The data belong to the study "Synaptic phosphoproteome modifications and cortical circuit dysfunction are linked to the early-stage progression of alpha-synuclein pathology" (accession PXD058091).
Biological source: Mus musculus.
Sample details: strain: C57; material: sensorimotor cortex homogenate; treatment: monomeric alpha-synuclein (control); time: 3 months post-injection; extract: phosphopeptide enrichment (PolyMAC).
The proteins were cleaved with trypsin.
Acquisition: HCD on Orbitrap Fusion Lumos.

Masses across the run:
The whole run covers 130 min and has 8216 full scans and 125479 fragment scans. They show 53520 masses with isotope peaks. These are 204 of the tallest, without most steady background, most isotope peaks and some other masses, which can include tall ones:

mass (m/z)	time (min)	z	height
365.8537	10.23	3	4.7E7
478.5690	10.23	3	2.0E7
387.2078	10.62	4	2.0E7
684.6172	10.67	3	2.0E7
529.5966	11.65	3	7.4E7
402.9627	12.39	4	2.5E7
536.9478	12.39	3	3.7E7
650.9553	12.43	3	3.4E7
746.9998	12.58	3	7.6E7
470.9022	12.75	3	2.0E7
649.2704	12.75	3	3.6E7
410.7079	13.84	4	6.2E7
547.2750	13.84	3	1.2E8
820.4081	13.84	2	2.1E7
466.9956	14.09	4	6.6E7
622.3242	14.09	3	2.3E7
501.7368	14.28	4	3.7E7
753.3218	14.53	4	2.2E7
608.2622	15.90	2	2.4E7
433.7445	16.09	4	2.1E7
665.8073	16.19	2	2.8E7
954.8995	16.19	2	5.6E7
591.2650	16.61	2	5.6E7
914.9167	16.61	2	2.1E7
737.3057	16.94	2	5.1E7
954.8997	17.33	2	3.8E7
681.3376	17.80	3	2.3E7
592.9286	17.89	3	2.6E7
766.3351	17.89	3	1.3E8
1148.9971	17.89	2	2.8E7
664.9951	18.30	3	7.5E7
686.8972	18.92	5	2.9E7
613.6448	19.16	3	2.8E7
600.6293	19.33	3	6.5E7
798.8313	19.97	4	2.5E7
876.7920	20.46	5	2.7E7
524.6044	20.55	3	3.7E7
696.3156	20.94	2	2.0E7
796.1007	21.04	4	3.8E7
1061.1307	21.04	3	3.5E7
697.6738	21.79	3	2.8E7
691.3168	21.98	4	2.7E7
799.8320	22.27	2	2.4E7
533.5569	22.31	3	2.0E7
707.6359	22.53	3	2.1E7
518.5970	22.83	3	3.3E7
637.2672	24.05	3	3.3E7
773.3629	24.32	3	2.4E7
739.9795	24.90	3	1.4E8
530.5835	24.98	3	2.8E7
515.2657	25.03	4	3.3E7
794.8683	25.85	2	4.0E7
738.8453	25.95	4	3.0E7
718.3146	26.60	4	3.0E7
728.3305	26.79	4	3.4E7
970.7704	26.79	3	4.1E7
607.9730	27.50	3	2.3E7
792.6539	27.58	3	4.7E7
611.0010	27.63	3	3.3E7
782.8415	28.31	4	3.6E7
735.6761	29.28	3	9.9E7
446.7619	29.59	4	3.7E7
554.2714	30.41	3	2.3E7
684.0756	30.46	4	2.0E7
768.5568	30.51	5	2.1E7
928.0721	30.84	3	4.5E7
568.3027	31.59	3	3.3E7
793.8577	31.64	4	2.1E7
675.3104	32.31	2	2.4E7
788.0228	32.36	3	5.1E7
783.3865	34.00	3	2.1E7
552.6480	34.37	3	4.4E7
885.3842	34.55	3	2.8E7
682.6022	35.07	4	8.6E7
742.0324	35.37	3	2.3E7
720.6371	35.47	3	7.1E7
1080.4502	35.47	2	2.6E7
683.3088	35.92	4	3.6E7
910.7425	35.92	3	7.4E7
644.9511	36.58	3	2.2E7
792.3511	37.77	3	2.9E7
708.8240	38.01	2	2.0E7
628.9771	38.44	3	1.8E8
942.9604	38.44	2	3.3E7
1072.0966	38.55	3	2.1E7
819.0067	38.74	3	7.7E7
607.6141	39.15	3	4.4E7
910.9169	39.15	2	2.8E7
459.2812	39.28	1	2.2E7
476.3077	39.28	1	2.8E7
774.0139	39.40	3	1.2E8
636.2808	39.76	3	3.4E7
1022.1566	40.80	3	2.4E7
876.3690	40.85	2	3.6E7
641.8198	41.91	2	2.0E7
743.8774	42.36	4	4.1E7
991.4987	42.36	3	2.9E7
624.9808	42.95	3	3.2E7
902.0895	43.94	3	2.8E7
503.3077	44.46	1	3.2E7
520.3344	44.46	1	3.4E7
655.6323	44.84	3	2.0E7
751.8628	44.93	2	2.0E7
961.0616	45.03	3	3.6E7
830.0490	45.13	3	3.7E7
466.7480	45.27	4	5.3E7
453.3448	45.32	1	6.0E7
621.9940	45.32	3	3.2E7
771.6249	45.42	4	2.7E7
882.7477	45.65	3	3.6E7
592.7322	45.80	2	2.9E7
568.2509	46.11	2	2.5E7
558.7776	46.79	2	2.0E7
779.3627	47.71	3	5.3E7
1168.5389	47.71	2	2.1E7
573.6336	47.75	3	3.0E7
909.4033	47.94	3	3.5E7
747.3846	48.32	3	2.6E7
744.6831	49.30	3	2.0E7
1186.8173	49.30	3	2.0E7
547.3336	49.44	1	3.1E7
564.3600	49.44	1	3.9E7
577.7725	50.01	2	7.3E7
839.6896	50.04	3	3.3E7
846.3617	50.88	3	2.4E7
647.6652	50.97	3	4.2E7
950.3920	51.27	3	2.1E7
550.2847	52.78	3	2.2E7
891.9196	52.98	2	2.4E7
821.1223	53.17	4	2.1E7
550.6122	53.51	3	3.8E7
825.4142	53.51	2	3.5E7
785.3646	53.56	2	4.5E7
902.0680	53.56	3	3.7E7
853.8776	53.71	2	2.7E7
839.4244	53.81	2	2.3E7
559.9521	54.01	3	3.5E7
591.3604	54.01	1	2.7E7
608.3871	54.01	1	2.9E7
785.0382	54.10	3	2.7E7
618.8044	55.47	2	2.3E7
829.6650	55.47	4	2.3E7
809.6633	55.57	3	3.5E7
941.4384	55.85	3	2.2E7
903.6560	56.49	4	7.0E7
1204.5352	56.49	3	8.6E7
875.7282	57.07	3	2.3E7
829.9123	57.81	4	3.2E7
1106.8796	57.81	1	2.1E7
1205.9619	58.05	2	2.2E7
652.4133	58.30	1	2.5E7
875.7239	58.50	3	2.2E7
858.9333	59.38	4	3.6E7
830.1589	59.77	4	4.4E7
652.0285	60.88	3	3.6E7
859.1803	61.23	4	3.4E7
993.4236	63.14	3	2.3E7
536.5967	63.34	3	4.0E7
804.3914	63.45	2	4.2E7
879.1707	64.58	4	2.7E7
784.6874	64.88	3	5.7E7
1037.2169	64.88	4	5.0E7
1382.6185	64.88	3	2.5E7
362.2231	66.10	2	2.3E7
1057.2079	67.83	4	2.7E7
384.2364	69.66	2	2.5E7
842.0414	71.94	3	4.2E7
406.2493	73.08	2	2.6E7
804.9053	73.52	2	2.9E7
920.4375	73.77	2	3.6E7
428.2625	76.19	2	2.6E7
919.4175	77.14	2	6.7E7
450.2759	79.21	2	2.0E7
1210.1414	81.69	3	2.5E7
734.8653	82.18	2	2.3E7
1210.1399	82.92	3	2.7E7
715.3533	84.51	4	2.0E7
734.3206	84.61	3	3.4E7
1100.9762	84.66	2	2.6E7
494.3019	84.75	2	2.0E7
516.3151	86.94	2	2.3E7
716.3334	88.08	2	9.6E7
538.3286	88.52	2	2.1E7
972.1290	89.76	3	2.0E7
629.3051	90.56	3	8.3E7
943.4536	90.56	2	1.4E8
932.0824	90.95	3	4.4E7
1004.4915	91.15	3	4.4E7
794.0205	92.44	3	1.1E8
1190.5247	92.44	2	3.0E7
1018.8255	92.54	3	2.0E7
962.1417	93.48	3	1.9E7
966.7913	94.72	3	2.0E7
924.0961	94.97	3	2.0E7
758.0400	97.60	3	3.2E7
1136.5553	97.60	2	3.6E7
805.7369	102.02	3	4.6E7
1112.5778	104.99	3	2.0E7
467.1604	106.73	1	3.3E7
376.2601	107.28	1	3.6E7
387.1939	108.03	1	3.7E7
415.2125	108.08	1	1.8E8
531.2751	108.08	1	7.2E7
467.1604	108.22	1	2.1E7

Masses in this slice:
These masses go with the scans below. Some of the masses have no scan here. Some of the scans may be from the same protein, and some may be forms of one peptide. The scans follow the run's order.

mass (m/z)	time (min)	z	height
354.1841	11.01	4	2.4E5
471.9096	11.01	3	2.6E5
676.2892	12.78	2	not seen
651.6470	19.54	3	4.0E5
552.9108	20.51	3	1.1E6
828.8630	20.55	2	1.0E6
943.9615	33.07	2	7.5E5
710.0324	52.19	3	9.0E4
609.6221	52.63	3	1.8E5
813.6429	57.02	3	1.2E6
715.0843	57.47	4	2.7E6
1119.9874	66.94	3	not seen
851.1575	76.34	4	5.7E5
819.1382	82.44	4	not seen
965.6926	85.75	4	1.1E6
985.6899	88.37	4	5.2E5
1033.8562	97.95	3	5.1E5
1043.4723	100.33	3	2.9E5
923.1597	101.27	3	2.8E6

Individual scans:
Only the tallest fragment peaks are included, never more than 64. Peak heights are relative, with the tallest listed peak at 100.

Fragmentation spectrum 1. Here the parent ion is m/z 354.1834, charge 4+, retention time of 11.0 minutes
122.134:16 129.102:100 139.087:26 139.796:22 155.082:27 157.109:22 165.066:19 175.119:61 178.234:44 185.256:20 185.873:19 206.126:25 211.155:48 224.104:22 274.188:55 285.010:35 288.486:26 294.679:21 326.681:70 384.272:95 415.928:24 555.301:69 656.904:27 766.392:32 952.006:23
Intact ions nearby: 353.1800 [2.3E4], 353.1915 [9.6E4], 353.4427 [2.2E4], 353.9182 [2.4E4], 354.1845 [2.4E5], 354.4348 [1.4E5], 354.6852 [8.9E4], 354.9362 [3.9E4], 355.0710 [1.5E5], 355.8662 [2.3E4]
Call: RVKS[Phospho]PGGPGSHVR (secure)
Protein: Tripartite motif-containing protein 3 (Trim3, Q9R1R2)
Annotation: 384.27 is b3 | 326.68 is y6^2 | 555.30 is y5 | 175.12 is y1 | 274.19 is y2 | 766.39 is y8 | 155.08 is internal-PG | 288.49 is y9^3 | 206.13 is y3^2 | 157.11 is y1-18

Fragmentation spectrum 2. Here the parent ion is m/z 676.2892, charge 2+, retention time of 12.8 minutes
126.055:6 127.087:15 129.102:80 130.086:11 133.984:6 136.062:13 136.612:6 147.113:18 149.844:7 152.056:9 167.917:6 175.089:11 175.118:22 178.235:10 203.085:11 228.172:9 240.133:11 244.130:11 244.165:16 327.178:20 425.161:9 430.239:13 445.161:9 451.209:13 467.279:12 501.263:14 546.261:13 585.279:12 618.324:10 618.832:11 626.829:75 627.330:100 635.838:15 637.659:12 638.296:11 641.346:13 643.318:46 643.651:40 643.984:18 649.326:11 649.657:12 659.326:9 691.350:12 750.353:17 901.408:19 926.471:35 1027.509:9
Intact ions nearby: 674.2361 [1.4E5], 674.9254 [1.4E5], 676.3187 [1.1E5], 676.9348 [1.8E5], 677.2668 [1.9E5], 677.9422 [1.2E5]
Call: no confident match

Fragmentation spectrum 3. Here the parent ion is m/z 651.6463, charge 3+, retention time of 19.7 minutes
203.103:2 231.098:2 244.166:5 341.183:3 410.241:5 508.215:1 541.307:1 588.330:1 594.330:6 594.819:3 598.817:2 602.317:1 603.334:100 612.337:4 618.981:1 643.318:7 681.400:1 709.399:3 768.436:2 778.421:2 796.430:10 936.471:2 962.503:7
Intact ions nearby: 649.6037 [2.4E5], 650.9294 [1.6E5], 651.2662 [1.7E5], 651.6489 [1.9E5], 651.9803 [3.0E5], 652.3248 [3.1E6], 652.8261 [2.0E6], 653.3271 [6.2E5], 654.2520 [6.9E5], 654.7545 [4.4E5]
Call: RNGALLGNHVNHVNS[Phospho]DR (uncertain)
Protein: Voltage-dependent L-type calcium channel subunit alpha-1D (Cacna1d, Q99246), if the peptide is right
Annotation: 796.43 is b8 | 778.42 is b8-18 | 618.98 is p-98^3

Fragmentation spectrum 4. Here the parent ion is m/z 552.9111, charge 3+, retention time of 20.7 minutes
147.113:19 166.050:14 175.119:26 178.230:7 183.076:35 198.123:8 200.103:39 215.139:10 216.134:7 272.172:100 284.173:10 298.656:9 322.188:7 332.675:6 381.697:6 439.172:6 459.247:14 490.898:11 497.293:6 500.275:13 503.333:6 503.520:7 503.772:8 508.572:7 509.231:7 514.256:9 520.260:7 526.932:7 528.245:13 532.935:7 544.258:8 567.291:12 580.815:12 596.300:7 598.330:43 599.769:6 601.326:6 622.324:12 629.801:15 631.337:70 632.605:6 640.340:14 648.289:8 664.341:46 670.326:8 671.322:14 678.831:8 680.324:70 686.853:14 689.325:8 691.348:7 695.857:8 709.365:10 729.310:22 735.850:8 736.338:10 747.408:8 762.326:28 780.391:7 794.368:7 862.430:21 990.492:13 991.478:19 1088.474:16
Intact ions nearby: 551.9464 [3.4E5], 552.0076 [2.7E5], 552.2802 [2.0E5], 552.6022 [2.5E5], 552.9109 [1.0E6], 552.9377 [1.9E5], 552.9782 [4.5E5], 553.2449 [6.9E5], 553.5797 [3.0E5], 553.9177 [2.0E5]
Call: AQTTARVS[Phospho]PPES[Phospho]PR (probable) or AQTT[Phospho]ARVSPPES[Phospho]PR (outside chance)
Protein: Regulating synaptic membrane exocytosis 1 (Rims1, F6VBV0)
Annotation (top candidate): 272.17 is y2 | 680.32 is y12-98^2 | 664.34 is y6-98 | 200.10 is b2 | 183.08 is b2-17 | 762.33 is y6 | 175.12 is y1 | 729.31 is y12^2 | 629.80 is y11-98^2 | 567.29 is y5-98 | 332.68 is y6-98^2 | 439.17 is y3

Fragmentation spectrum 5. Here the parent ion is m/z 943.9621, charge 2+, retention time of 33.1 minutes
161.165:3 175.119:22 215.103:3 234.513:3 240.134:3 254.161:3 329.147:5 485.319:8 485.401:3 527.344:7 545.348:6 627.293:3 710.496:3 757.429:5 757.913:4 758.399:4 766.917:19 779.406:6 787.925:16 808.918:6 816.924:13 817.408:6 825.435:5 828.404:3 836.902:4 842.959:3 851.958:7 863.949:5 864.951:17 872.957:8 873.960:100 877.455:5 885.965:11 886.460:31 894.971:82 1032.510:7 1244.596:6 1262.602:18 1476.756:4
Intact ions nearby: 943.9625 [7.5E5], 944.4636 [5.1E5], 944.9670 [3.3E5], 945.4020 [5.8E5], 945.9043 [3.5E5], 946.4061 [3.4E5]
Call: VDNLTYRTS[Phospho]PDTLRR (favoured) or VDNLT[Phospho]YRTSPDTLRR (outside chance) or VDNLTYRT[Phospho]SPDTLRR (outside chance)
Protein: Serine/arginine-rich splicing factor 2 (Srsf2, Q62093)
Annotation (top candidate): 894.97 is p-98^2 | 175.12 is y1 | 787.93 is y13-98^2 | 1032.51 is b9-98 | 527.34 is y4-18 | 545.35 is y4 | 1244.60 is b11-98 | 329.15 is b3 | 757.43 is y6 | 836.90 is y13^2 | 215.10 is b2 | 828.40 is y13-17^2

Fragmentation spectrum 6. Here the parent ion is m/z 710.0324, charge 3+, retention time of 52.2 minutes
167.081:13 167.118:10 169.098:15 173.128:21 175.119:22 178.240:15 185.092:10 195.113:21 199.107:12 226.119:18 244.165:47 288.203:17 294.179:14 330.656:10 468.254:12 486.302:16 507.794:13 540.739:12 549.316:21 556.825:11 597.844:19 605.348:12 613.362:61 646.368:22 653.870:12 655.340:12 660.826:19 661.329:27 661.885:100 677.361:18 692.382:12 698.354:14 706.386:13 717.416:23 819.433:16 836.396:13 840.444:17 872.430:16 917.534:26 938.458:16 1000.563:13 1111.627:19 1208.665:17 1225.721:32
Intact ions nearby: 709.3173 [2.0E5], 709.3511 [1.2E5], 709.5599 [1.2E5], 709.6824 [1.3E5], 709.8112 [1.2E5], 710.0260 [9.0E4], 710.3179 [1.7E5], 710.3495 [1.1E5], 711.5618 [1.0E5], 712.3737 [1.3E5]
Call: LRDQY[Phospho]M[Oxidation]KPRQVSELIR (outside chance)
Protein: Olfactory receptor (Or4k15b, Q05A45), if the peptide is right
Annotation: 613.36 is y10^2 | 1225.72 is y10 | 175.12 is y1 | 549.32 is y9^2 | 677.36 is p-98^3 | 288.20 is y2 | 872.43 is y13^2 | 1000.56 is y8

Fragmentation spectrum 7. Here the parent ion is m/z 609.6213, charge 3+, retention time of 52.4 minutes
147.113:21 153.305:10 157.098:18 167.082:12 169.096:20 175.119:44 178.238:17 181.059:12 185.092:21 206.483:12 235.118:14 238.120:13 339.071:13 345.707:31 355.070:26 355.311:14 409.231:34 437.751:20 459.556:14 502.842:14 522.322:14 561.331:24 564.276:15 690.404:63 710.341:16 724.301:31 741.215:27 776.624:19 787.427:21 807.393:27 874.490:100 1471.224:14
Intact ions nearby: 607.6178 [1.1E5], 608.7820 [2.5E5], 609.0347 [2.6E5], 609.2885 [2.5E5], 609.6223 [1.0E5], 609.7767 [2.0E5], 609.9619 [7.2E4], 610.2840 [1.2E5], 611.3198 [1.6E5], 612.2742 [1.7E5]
Call: QS[Phospho]SQDDVLPSPALPHR (uncertain) or QSS[Phospho]QDDVLPSPALPHR (uncertain)
Protein: Voltage-dependent L-type calcium channel subunit alpha-1D (Cacna1d, Q99246)
Annotation (top candidate): 874.49 is y8 | 690.40 is y6 | 175.12 is y1 | 409.23 is y3 | 345.71 is y6^2 | 741.22 is b6 | 185.09 is internal-PS | 169.10 is internal-PA | 437.75 is y8^2 | 157.10 is internal-PS-28 | 235.12 is internal-PH | 522.32 is y4 | 167.08 is internal-PS-18

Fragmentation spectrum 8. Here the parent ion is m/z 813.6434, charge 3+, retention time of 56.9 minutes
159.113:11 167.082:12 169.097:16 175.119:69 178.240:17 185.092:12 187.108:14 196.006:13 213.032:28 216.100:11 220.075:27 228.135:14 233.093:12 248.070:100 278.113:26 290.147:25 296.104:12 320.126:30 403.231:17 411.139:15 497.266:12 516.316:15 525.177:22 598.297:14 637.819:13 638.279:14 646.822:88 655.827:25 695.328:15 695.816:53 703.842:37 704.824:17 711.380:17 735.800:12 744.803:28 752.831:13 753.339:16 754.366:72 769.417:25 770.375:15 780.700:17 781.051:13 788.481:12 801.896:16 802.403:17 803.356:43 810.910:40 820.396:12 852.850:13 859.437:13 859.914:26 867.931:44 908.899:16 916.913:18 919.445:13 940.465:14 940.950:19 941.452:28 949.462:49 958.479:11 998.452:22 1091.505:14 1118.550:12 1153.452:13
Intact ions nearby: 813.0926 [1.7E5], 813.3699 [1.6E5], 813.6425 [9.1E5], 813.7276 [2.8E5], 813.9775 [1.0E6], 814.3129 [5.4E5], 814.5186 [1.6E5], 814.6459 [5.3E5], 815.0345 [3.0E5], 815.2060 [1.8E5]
Call: SC[Carbamidomethyl]YNLTNPS[Phospho]DS[Phospho]GRGS[Phospho]SLLDR (outside chance) or SC[Carbamidomethyl]YNLT[Phospho]NPS[Phospho]DSGRGS[Phospho]SLLDR (outside chance) or SC[Carbamidomethyl]YNLTNPS[Phospho]DSGRGS[Phospho]S[Phospho]LLDR (outside chance) or SC[Carbamidomethyl]YNLTNPS[Phospho]DS[Phospho]GRGSS[Phospho]LLDR (outside chance)
Protein: Tetratricopeptide repeat protein 7B (Ttc7b, E9Q6P5), if the peptide is right
Annotation (top candidate): 248.07 is b2 | 175.12 is y1 | 744.80 is y13-98^2 | 220.08 is a2 | 290.15 is y2 | 525.18 is b4 | 403.23 is y3 | 516.32 is y4 | 411.14 is b3

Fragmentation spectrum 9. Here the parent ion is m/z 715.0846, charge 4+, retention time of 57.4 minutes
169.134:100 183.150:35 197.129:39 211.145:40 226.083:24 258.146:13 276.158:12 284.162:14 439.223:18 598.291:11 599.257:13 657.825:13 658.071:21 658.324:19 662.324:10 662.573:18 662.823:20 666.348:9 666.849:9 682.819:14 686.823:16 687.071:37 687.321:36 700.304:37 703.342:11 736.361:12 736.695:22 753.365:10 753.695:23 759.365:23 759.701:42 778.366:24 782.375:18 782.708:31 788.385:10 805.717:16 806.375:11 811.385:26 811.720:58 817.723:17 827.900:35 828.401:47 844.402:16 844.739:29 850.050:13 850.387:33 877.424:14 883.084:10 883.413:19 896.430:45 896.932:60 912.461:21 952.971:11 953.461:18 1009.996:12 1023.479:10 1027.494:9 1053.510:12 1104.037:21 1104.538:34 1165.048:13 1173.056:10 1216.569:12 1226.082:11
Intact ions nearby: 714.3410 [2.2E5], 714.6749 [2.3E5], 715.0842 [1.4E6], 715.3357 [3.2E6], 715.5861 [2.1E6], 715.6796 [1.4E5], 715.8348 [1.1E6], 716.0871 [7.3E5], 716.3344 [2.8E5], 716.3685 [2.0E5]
Call: LPVS[Phospho]SSTSNLHVDREQDVITC[Carbamidomethyl]YEK (uncertain) or LPVSS[Phospho]STSNLHVDREQDVITC[Carbamidomethyl]YEK (outside chance) or LPVSSS[Phospho]TSNLHVDREQDVITC[Carbamidomethyl]YEK (outside chance)
Protein: Tetratricopeptide repeat protein 7B (Ttc7b, E9Q6P5)
Annotation (top candidate): 896.93 is y14^2 iso1 | 828.40 is y13^2 iso1 | 896.43 is y14^2 | 211.15 is b2 | 687.07 is y23^4 iso1 | 700.30 is y5 | 687.32 is y23^4 iso2 | 827.90 is y13^2 | 183.15 is a2 | 1104.54 is y18^2 iso1 | 850.39 is y21^3 iso1 | 778.37 is y12^2 | 753.70 is b20^3 | 736.70 is y18^3 iso1 | 1104.04 is y18^2 | 912.46 is y7 | 439.22 is y3 | 686.82 is y23^4 | 850.05 is y21^3 | 258.15 is y2-18 | 599.26 is y4 | 736.36 is y18^3 | 1053.51 is y17^2 | 1010.00 is y16^2 | 276.16 is y2 | 952.97 is y15^2 | 1027.49 is y8

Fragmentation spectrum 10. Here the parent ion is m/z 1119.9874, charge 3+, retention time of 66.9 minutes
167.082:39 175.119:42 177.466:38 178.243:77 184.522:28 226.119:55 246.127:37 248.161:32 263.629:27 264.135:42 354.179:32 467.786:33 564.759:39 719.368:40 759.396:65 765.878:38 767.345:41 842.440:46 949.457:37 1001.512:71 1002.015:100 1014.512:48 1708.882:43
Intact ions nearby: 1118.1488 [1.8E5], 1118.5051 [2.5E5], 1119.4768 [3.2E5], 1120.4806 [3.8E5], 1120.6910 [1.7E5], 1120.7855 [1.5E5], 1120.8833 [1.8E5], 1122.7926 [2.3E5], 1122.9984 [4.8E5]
Call: none found

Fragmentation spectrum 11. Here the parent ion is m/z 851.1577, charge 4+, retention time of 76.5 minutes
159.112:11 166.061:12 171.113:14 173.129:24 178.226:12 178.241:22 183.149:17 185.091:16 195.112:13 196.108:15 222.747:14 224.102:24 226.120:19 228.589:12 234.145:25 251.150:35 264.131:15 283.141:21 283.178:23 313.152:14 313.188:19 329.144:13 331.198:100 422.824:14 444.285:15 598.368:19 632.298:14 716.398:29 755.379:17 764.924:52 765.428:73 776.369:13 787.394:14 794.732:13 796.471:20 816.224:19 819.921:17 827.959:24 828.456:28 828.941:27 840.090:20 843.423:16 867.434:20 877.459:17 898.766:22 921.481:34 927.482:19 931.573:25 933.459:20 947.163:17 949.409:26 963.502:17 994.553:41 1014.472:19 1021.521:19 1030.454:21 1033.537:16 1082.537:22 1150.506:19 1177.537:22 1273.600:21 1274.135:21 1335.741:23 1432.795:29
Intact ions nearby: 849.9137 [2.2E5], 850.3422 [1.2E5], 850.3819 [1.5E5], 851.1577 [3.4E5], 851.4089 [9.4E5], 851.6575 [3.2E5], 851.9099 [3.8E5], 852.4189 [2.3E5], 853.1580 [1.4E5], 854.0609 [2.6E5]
Call: SPGAFDMSGVGGSLAESVGS[Phospho]PPPAATPTPTPPTRK (favoured) or SPGAFDMSGVGGSLAES[Phospho]VGSPPPAATPTPTPPTRK (outside chance) or SPGAFDMSGVGGS[Phospho]LAESVGSPPPAATPTPTPPTRK (outside chance)
Protein: Epsin-1 (Epn1, Q80VP1)
Annotation (top candidate): 765.43 is y15^2 iso1 | 764.92 is y15^2 | 994.55 is y9 | 716.40 is y14^2 | 828.46 is y17-98^2 iso1 | 949.41 is b10 | 827.96 is y17-98^2 | 224.10 is b3-18 | 796.47 is y7 | 598.37 is y5 | 1150.51 is b13 | 185.09 is b2 | 313.15 is b4

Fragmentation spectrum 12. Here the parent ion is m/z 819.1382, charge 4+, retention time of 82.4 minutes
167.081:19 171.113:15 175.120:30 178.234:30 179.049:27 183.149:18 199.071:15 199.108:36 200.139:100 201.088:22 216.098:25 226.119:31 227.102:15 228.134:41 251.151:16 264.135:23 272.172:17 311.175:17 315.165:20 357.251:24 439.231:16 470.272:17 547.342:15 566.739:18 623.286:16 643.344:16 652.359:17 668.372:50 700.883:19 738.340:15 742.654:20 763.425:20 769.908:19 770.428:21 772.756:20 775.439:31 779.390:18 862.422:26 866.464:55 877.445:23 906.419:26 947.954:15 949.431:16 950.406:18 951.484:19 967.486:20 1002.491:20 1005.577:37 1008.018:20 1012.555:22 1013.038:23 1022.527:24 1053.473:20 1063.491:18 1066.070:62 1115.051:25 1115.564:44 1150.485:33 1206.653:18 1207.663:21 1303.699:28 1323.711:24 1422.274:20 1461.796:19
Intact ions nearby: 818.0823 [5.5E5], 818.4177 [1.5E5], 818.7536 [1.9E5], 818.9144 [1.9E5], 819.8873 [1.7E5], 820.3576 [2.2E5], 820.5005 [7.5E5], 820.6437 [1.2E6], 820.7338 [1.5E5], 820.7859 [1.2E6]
Call: S[Phospho]PGAFDMSGVGGSLAESVGSPPPAATPTPTPPTR (favoured)
Protein: Epsin-1 (Epn1, Q80VP1), if the peptide is right
Annotation: 1066.07 is y22^2 | 866.46 is y8 | 668.37 is y6 | 226.12 is internal-PGA | 175.12 is y1 | 1303.70 is y13 | 1022.53 is y21^2 | 1207.66 is y12 iso1 | 315.17 is internal-GGSL | 167.08 is b2-98 | 700.88 is y14^2 | 1206.65 is y12 | 470.27 is y4 | 652.36 is y13^2 | 643.34 is y13-18^2

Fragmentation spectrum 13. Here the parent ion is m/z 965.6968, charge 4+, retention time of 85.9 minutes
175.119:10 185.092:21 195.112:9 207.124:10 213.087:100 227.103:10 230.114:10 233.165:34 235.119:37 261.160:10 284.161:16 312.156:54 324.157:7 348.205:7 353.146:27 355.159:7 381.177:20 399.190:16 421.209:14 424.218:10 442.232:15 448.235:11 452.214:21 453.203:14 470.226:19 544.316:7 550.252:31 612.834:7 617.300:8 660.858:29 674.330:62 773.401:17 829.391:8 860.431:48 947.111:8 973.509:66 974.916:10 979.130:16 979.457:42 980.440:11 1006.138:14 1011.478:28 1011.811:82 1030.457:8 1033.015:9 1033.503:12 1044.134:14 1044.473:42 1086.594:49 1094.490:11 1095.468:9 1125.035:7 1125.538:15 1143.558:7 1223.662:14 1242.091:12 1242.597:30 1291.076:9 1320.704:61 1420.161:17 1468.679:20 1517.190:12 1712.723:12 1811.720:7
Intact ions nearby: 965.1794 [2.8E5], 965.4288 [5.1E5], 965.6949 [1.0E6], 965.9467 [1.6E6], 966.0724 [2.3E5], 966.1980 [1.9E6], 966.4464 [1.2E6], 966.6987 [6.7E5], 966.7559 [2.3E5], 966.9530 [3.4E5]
Call: FLPDVSAPPPEEPHS[Phospho]DSEGAGSGAQPHLLSVPELC[Carbamidomethyl]R (uncertain) or FLPDVSAPPPEEPHSDS[Phospho]EGAGSGAQPHLLSVPELC[Carbamidomethyl]R (outside chance) or FLPDVSAPPPEEPHSDSEGAGS[Phospho]GAQPHLLSVPELC[Carbamidomethyl]R (outside chance)
Protein: Reticulophagy regulator 2 (Retreg2, Q6NS82)
Annotation (top candidate): 973.51 is y8 | 674.33 is y5 | 1320.70 is y11 | 312.16 is internal-PDV | 1086.59 is y9 | 860.43 is y7 | 1044.47 is y29^3 iso1 | 233.17 is a2 | 550.25 is internal-PPPEE | 1242.60 is y24-98^2 iso1 | 660.86 is y11^2 | 470.23 is internal-PDVSA | 773.40 is y6 | 284.16 is internal-SVP | 399.19 is internal-PDVS | 1125.54 is y22-98^2 iso1 | 421.21 is internal-PPPE | 1044.13 is y29^3 | 1223.66 is y10 | 1242.09 is y24-98^2 | 1517.19 is y28^2 | 448.24 is y3 | 261.16 is b2 | 175.12 is y1 | 1291.08 is y24^2 | 1033.02 is y20^2 | 324.16 is internal-PPE | 1125.04 is y22-98^2 | 348.21 is internal-PHL

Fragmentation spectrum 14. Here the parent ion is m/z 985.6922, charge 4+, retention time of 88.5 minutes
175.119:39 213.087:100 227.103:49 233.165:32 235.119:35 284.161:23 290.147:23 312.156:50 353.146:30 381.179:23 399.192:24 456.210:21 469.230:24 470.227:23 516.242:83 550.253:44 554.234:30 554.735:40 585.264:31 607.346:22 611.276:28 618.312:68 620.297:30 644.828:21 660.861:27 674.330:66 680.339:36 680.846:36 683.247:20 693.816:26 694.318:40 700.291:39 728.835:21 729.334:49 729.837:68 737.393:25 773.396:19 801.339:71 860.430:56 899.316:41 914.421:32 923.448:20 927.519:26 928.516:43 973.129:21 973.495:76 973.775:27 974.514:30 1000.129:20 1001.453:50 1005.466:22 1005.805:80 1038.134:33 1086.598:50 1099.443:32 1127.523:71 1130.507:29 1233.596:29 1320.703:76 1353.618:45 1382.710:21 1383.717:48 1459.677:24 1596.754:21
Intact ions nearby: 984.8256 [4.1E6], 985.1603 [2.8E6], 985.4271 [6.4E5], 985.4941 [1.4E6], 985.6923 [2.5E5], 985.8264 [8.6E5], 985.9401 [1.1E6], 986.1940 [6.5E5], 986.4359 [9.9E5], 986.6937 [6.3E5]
Call: FLPDVS[Phospho]APPPEEPHSDS[Phospho]EGAGSGAQPHLLSVPELC[Carbamidomethyl]R (outside chance) or FLPDVS[Phospho]APPPEEPHSDSEGAGS[Phospho]GAQPHLLSVPELC[Carbamidomethyl]R (outside chance) or FLPDVSAPPPEEPHS[Phospho]DS[Phospho]EGAGSGAQPHLLSVPELC[Carbamidomethyl]R (outside chance) or FLPDVSAPPPEEPHS[Phospho]DSEGAGS[Phospho]GAQPHLLSVPELC[Carbamidomethyl]R (outside chance)
Protein: Reticulophagy regulator 2 (Retreg2, Q6NS82), if the peptide is right
Annotation (top candidate): 1320.70 is y11 | 674.33 is y5 | 860.43 is y7 | 1086.60 is y9 | 175.12 is y1 | 233.17 is a2 | 1130.51 is y21^2 | 660.86 is y11^2 | 773.40 is y6

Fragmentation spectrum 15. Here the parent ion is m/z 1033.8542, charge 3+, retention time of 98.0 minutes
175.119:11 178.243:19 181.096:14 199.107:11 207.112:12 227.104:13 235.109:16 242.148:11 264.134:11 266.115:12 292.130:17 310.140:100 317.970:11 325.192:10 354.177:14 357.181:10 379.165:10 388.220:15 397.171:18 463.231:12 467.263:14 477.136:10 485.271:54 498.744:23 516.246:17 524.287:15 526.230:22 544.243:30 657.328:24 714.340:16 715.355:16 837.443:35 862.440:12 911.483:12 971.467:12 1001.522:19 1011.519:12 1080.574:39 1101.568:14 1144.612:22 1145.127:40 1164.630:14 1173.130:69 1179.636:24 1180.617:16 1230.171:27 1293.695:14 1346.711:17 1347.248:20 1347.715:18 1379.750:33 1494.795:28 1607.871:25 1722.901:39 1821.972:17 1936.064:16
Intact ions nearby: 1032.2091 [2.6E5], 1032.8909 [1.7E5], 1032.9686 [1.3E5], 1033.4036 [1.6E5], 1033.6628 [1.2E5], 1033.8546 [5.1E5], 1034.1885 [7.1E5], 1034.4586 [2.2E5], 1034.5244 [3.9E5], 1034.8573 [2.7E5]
Call: T[Phospho]PESFLGPNAALVDLDSLVSRPGPTPPGSK (favoured) or TPES[Phospho]FLGPNAALVDLDSLVSRPGPTPPGSK (outside chance)
Protein: Epsin-1 (Epn1, Q80VP1)
Annotation (top candidate): 310.14 is b3-98 | 1173.13 is y24^2 | 485.27 is y5 | 1080.57 is y11 | 1722.90 is y17 | 837.44 is y9 | 1379.75 is y14 | 544.24 is b5-98 | 1494.80 is y15 | 1607.87 is y16 | 657.33 is b6-98 | 1179.64 is y12 | 1144.61 is y23^2 | 397.17 is b4-98 | 1821.97 is y18 | 1346.71 is y27^2 | 1180.62 is b12-98 | 714.34 is b7-98 | 235.11 is internal-SF | 388.22 is y4 | 1164.63 is y24-17^2 | 467.26 is y5-18 | 354.18 is internal-PNAA | 181.10 is b2-98 | 911.48 is y18^2 | 207.11 is internal-SF-28 | 199.11 is internal-PT | 477.14 is b4-18

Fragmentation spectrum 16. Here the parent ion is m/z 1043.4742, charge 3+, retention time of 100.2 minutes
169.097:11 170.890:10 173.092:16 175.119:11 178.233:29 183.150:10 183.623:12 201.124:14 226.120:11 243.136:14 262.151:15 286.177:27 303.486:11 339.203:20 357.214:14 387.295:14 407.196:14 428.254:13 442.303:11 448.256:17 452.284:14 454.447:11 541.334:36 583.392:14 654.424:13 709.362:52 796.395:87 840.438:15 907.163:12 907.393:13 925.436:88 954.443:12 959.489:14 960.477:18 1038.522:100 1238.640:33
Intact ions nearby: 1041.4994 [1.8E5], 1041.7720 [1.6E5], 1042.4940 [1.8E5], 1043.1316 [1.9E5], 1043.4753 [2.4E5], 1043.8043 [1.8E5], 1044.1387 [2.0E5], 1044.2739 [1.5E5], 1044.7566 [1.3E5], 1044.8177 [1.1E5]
Call: TALALAITDS[Phospho]ELS[Phospho]DEEASILESGGFSVSR (uncertain) or TALALAIT[Phospho]DSELS[Phospho]DEEASILESGGFSVSR (outside chance) or TALALAIT[Phospho]DS[Phospho]ELSDEEASILESGGFSVSR (outside chance)
Protein: Reticulophagy regulator 2 (Retreg2, Q6NS82)
Annotation (top candidate): 1038.52 is y10 | 925.44 is y9 | 796.40 is y8 | 709.36 is y7 | 541.33 is b6 | 1238.64 is y12 | 286.18 is b3 | 339.20 is b4-18 | 448.26 is y4 | 173.09 is b2 | 262.15 is y2 | 452.28 is b5-18 | 243.14 is internal-EL | 357.21 is b4 | 201.12 is internal-SI | 654.42 is b7 | 175.12 is y1

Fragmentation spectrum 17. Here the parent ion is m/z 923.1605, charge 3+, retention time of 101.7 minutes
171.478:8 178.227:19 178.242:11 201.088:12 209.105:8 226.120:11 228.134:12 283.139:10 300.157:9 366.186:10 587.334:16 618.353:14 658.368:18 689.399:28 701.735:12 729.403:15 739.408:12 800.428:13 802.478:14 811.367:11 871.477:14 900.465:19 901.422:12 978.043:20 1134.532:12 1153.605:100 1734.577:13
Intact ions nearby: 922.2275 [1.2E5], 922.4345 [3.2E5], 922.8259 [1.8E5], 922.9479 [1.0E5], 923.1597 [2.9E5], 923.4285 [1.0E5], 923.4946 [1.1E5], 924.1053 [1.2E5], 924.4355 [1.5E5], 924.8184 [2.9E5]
Call: ETSLLAVPGALS[Phospho]PLAIPNAAAAAAAAAAGR as its M+1 isotope (uncertain) or ETS[Phospho]LLAVPGALSPLAIPNAAAAAAAAAAGR as its M+1 isotope (outside chance)
Protein: Polypyrimidine tract-binding protein 2 (Ptbp2, Q91Z31), if the peptide is right
Annotation (top candidate): 1153.61 is y14 | 978.04 is y23-98^2 | 658.37 is y8 | 587.33 is y7 | 729.40 is y9 | 871.48 is y11 | 800.43 is y10 | 226.12 is internal-PGA | 283.14 is internal-PNA

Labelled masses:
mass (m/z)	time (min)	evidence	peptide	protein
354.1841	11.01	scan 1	RVKS[Phospho]PGGPGSHVR	Trim3
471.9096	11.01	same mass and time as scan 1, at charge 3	RVKS[Phospho]PGGPGSHVR	Trim3
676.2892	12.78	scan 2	no label	-
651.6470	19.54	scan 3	RNGALLGNHVNHVNS[Phospho]DR (uncertain)	Cacna1d, if the peptide is right
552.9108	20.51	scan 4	AQTTARVS[Phospho]PPES[Phospho]PR (site uncertain)	Rims1
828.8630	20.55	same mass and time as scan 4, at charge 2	AQTTARVS[Phospho]PPES[Phospho]PR (site uncertain)	Rims1
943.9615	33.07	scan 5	VDNLTYRTS[Phospho]PDTLRR (site uncertain)	Srsf2
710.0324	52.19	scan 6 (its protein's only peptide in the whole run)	LRDQY[Phospho]M[Oxidation]KPRQVSELIR (only a guess)	Or4k15b, if the peptide is right (rests on one peptide)
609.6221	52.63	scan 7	QS[Phospho]SQDDVLPSPALPHR (site uncertain)	Cacna1d
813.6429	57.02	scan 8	SC[Carbamidomethyl]YNLTNPS[Phospho]DS[Phospho]GRGS[Phospho]SLLDR (only a guess)	Ttc7b, if the peptide is right
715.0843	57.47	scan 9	LPVS[Phospho]SSTSNLHVDREQDVITC[Carbamidomethyl]YEK (site uncertain)	Ttc7b
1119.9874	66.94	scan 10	no label	-
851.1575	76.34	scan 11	SPGAFDMSGVGGSLAESVGS[Phospho]PPPAATPTPTPPTRK (site uncertain)	Epn1
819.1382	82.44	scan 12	S[Phospho]PGAFDMSGVGGSLAESVGSPPPAATPTPTPPTR (uncertain)	Epn1, if the peptide is right
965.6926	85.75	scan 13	FLPDVSAPPPEEPHS[Phospho]DSEGAGSGAQPHLLSVPELC[Carbamidomethyl]R (site uncertain)	Retreg2
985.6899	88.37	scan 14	FLPDVS[Phospho]APPPEEPHSDS[Phospho]EGAGSGAQPHLLSVPELC[Carbamidomethyl]R (only a guess)	Retreg2, if the peptide is right
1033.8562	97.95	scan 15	T[Phospho]PESFLGPNAALVDLDSLVSRPGPTPPGSK (site uncertain)	Epn1
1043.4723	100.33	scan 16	TALALAITDS[Phospho]ELS[Phospho]DEEASILESGGFSVSR (site uncertain)	Retreg2
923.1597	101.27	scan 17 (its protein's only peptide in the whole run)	ETSLLAVPGALS[Phospho]PLAIPNAAAAAAAAAAGR as its M+1 isotope (only a guess)	Ptbp2, if the peptide is right (rests on one peptide)

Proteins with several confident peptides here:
- Scans 11 and 15: 2 peptides of Epsin-1 (Epn1, Q80VP1). These scans cover residues 434-498 of its 575 residues. Scan 12 may belong here too.
- Scans 13 and 16: 2 peptides of Reticulophagy regulator 2 (Retreg2, Q6NS82). These scans cover residues 119-154 and 294-322 of its 541 residues. Scan 14 may belong here too.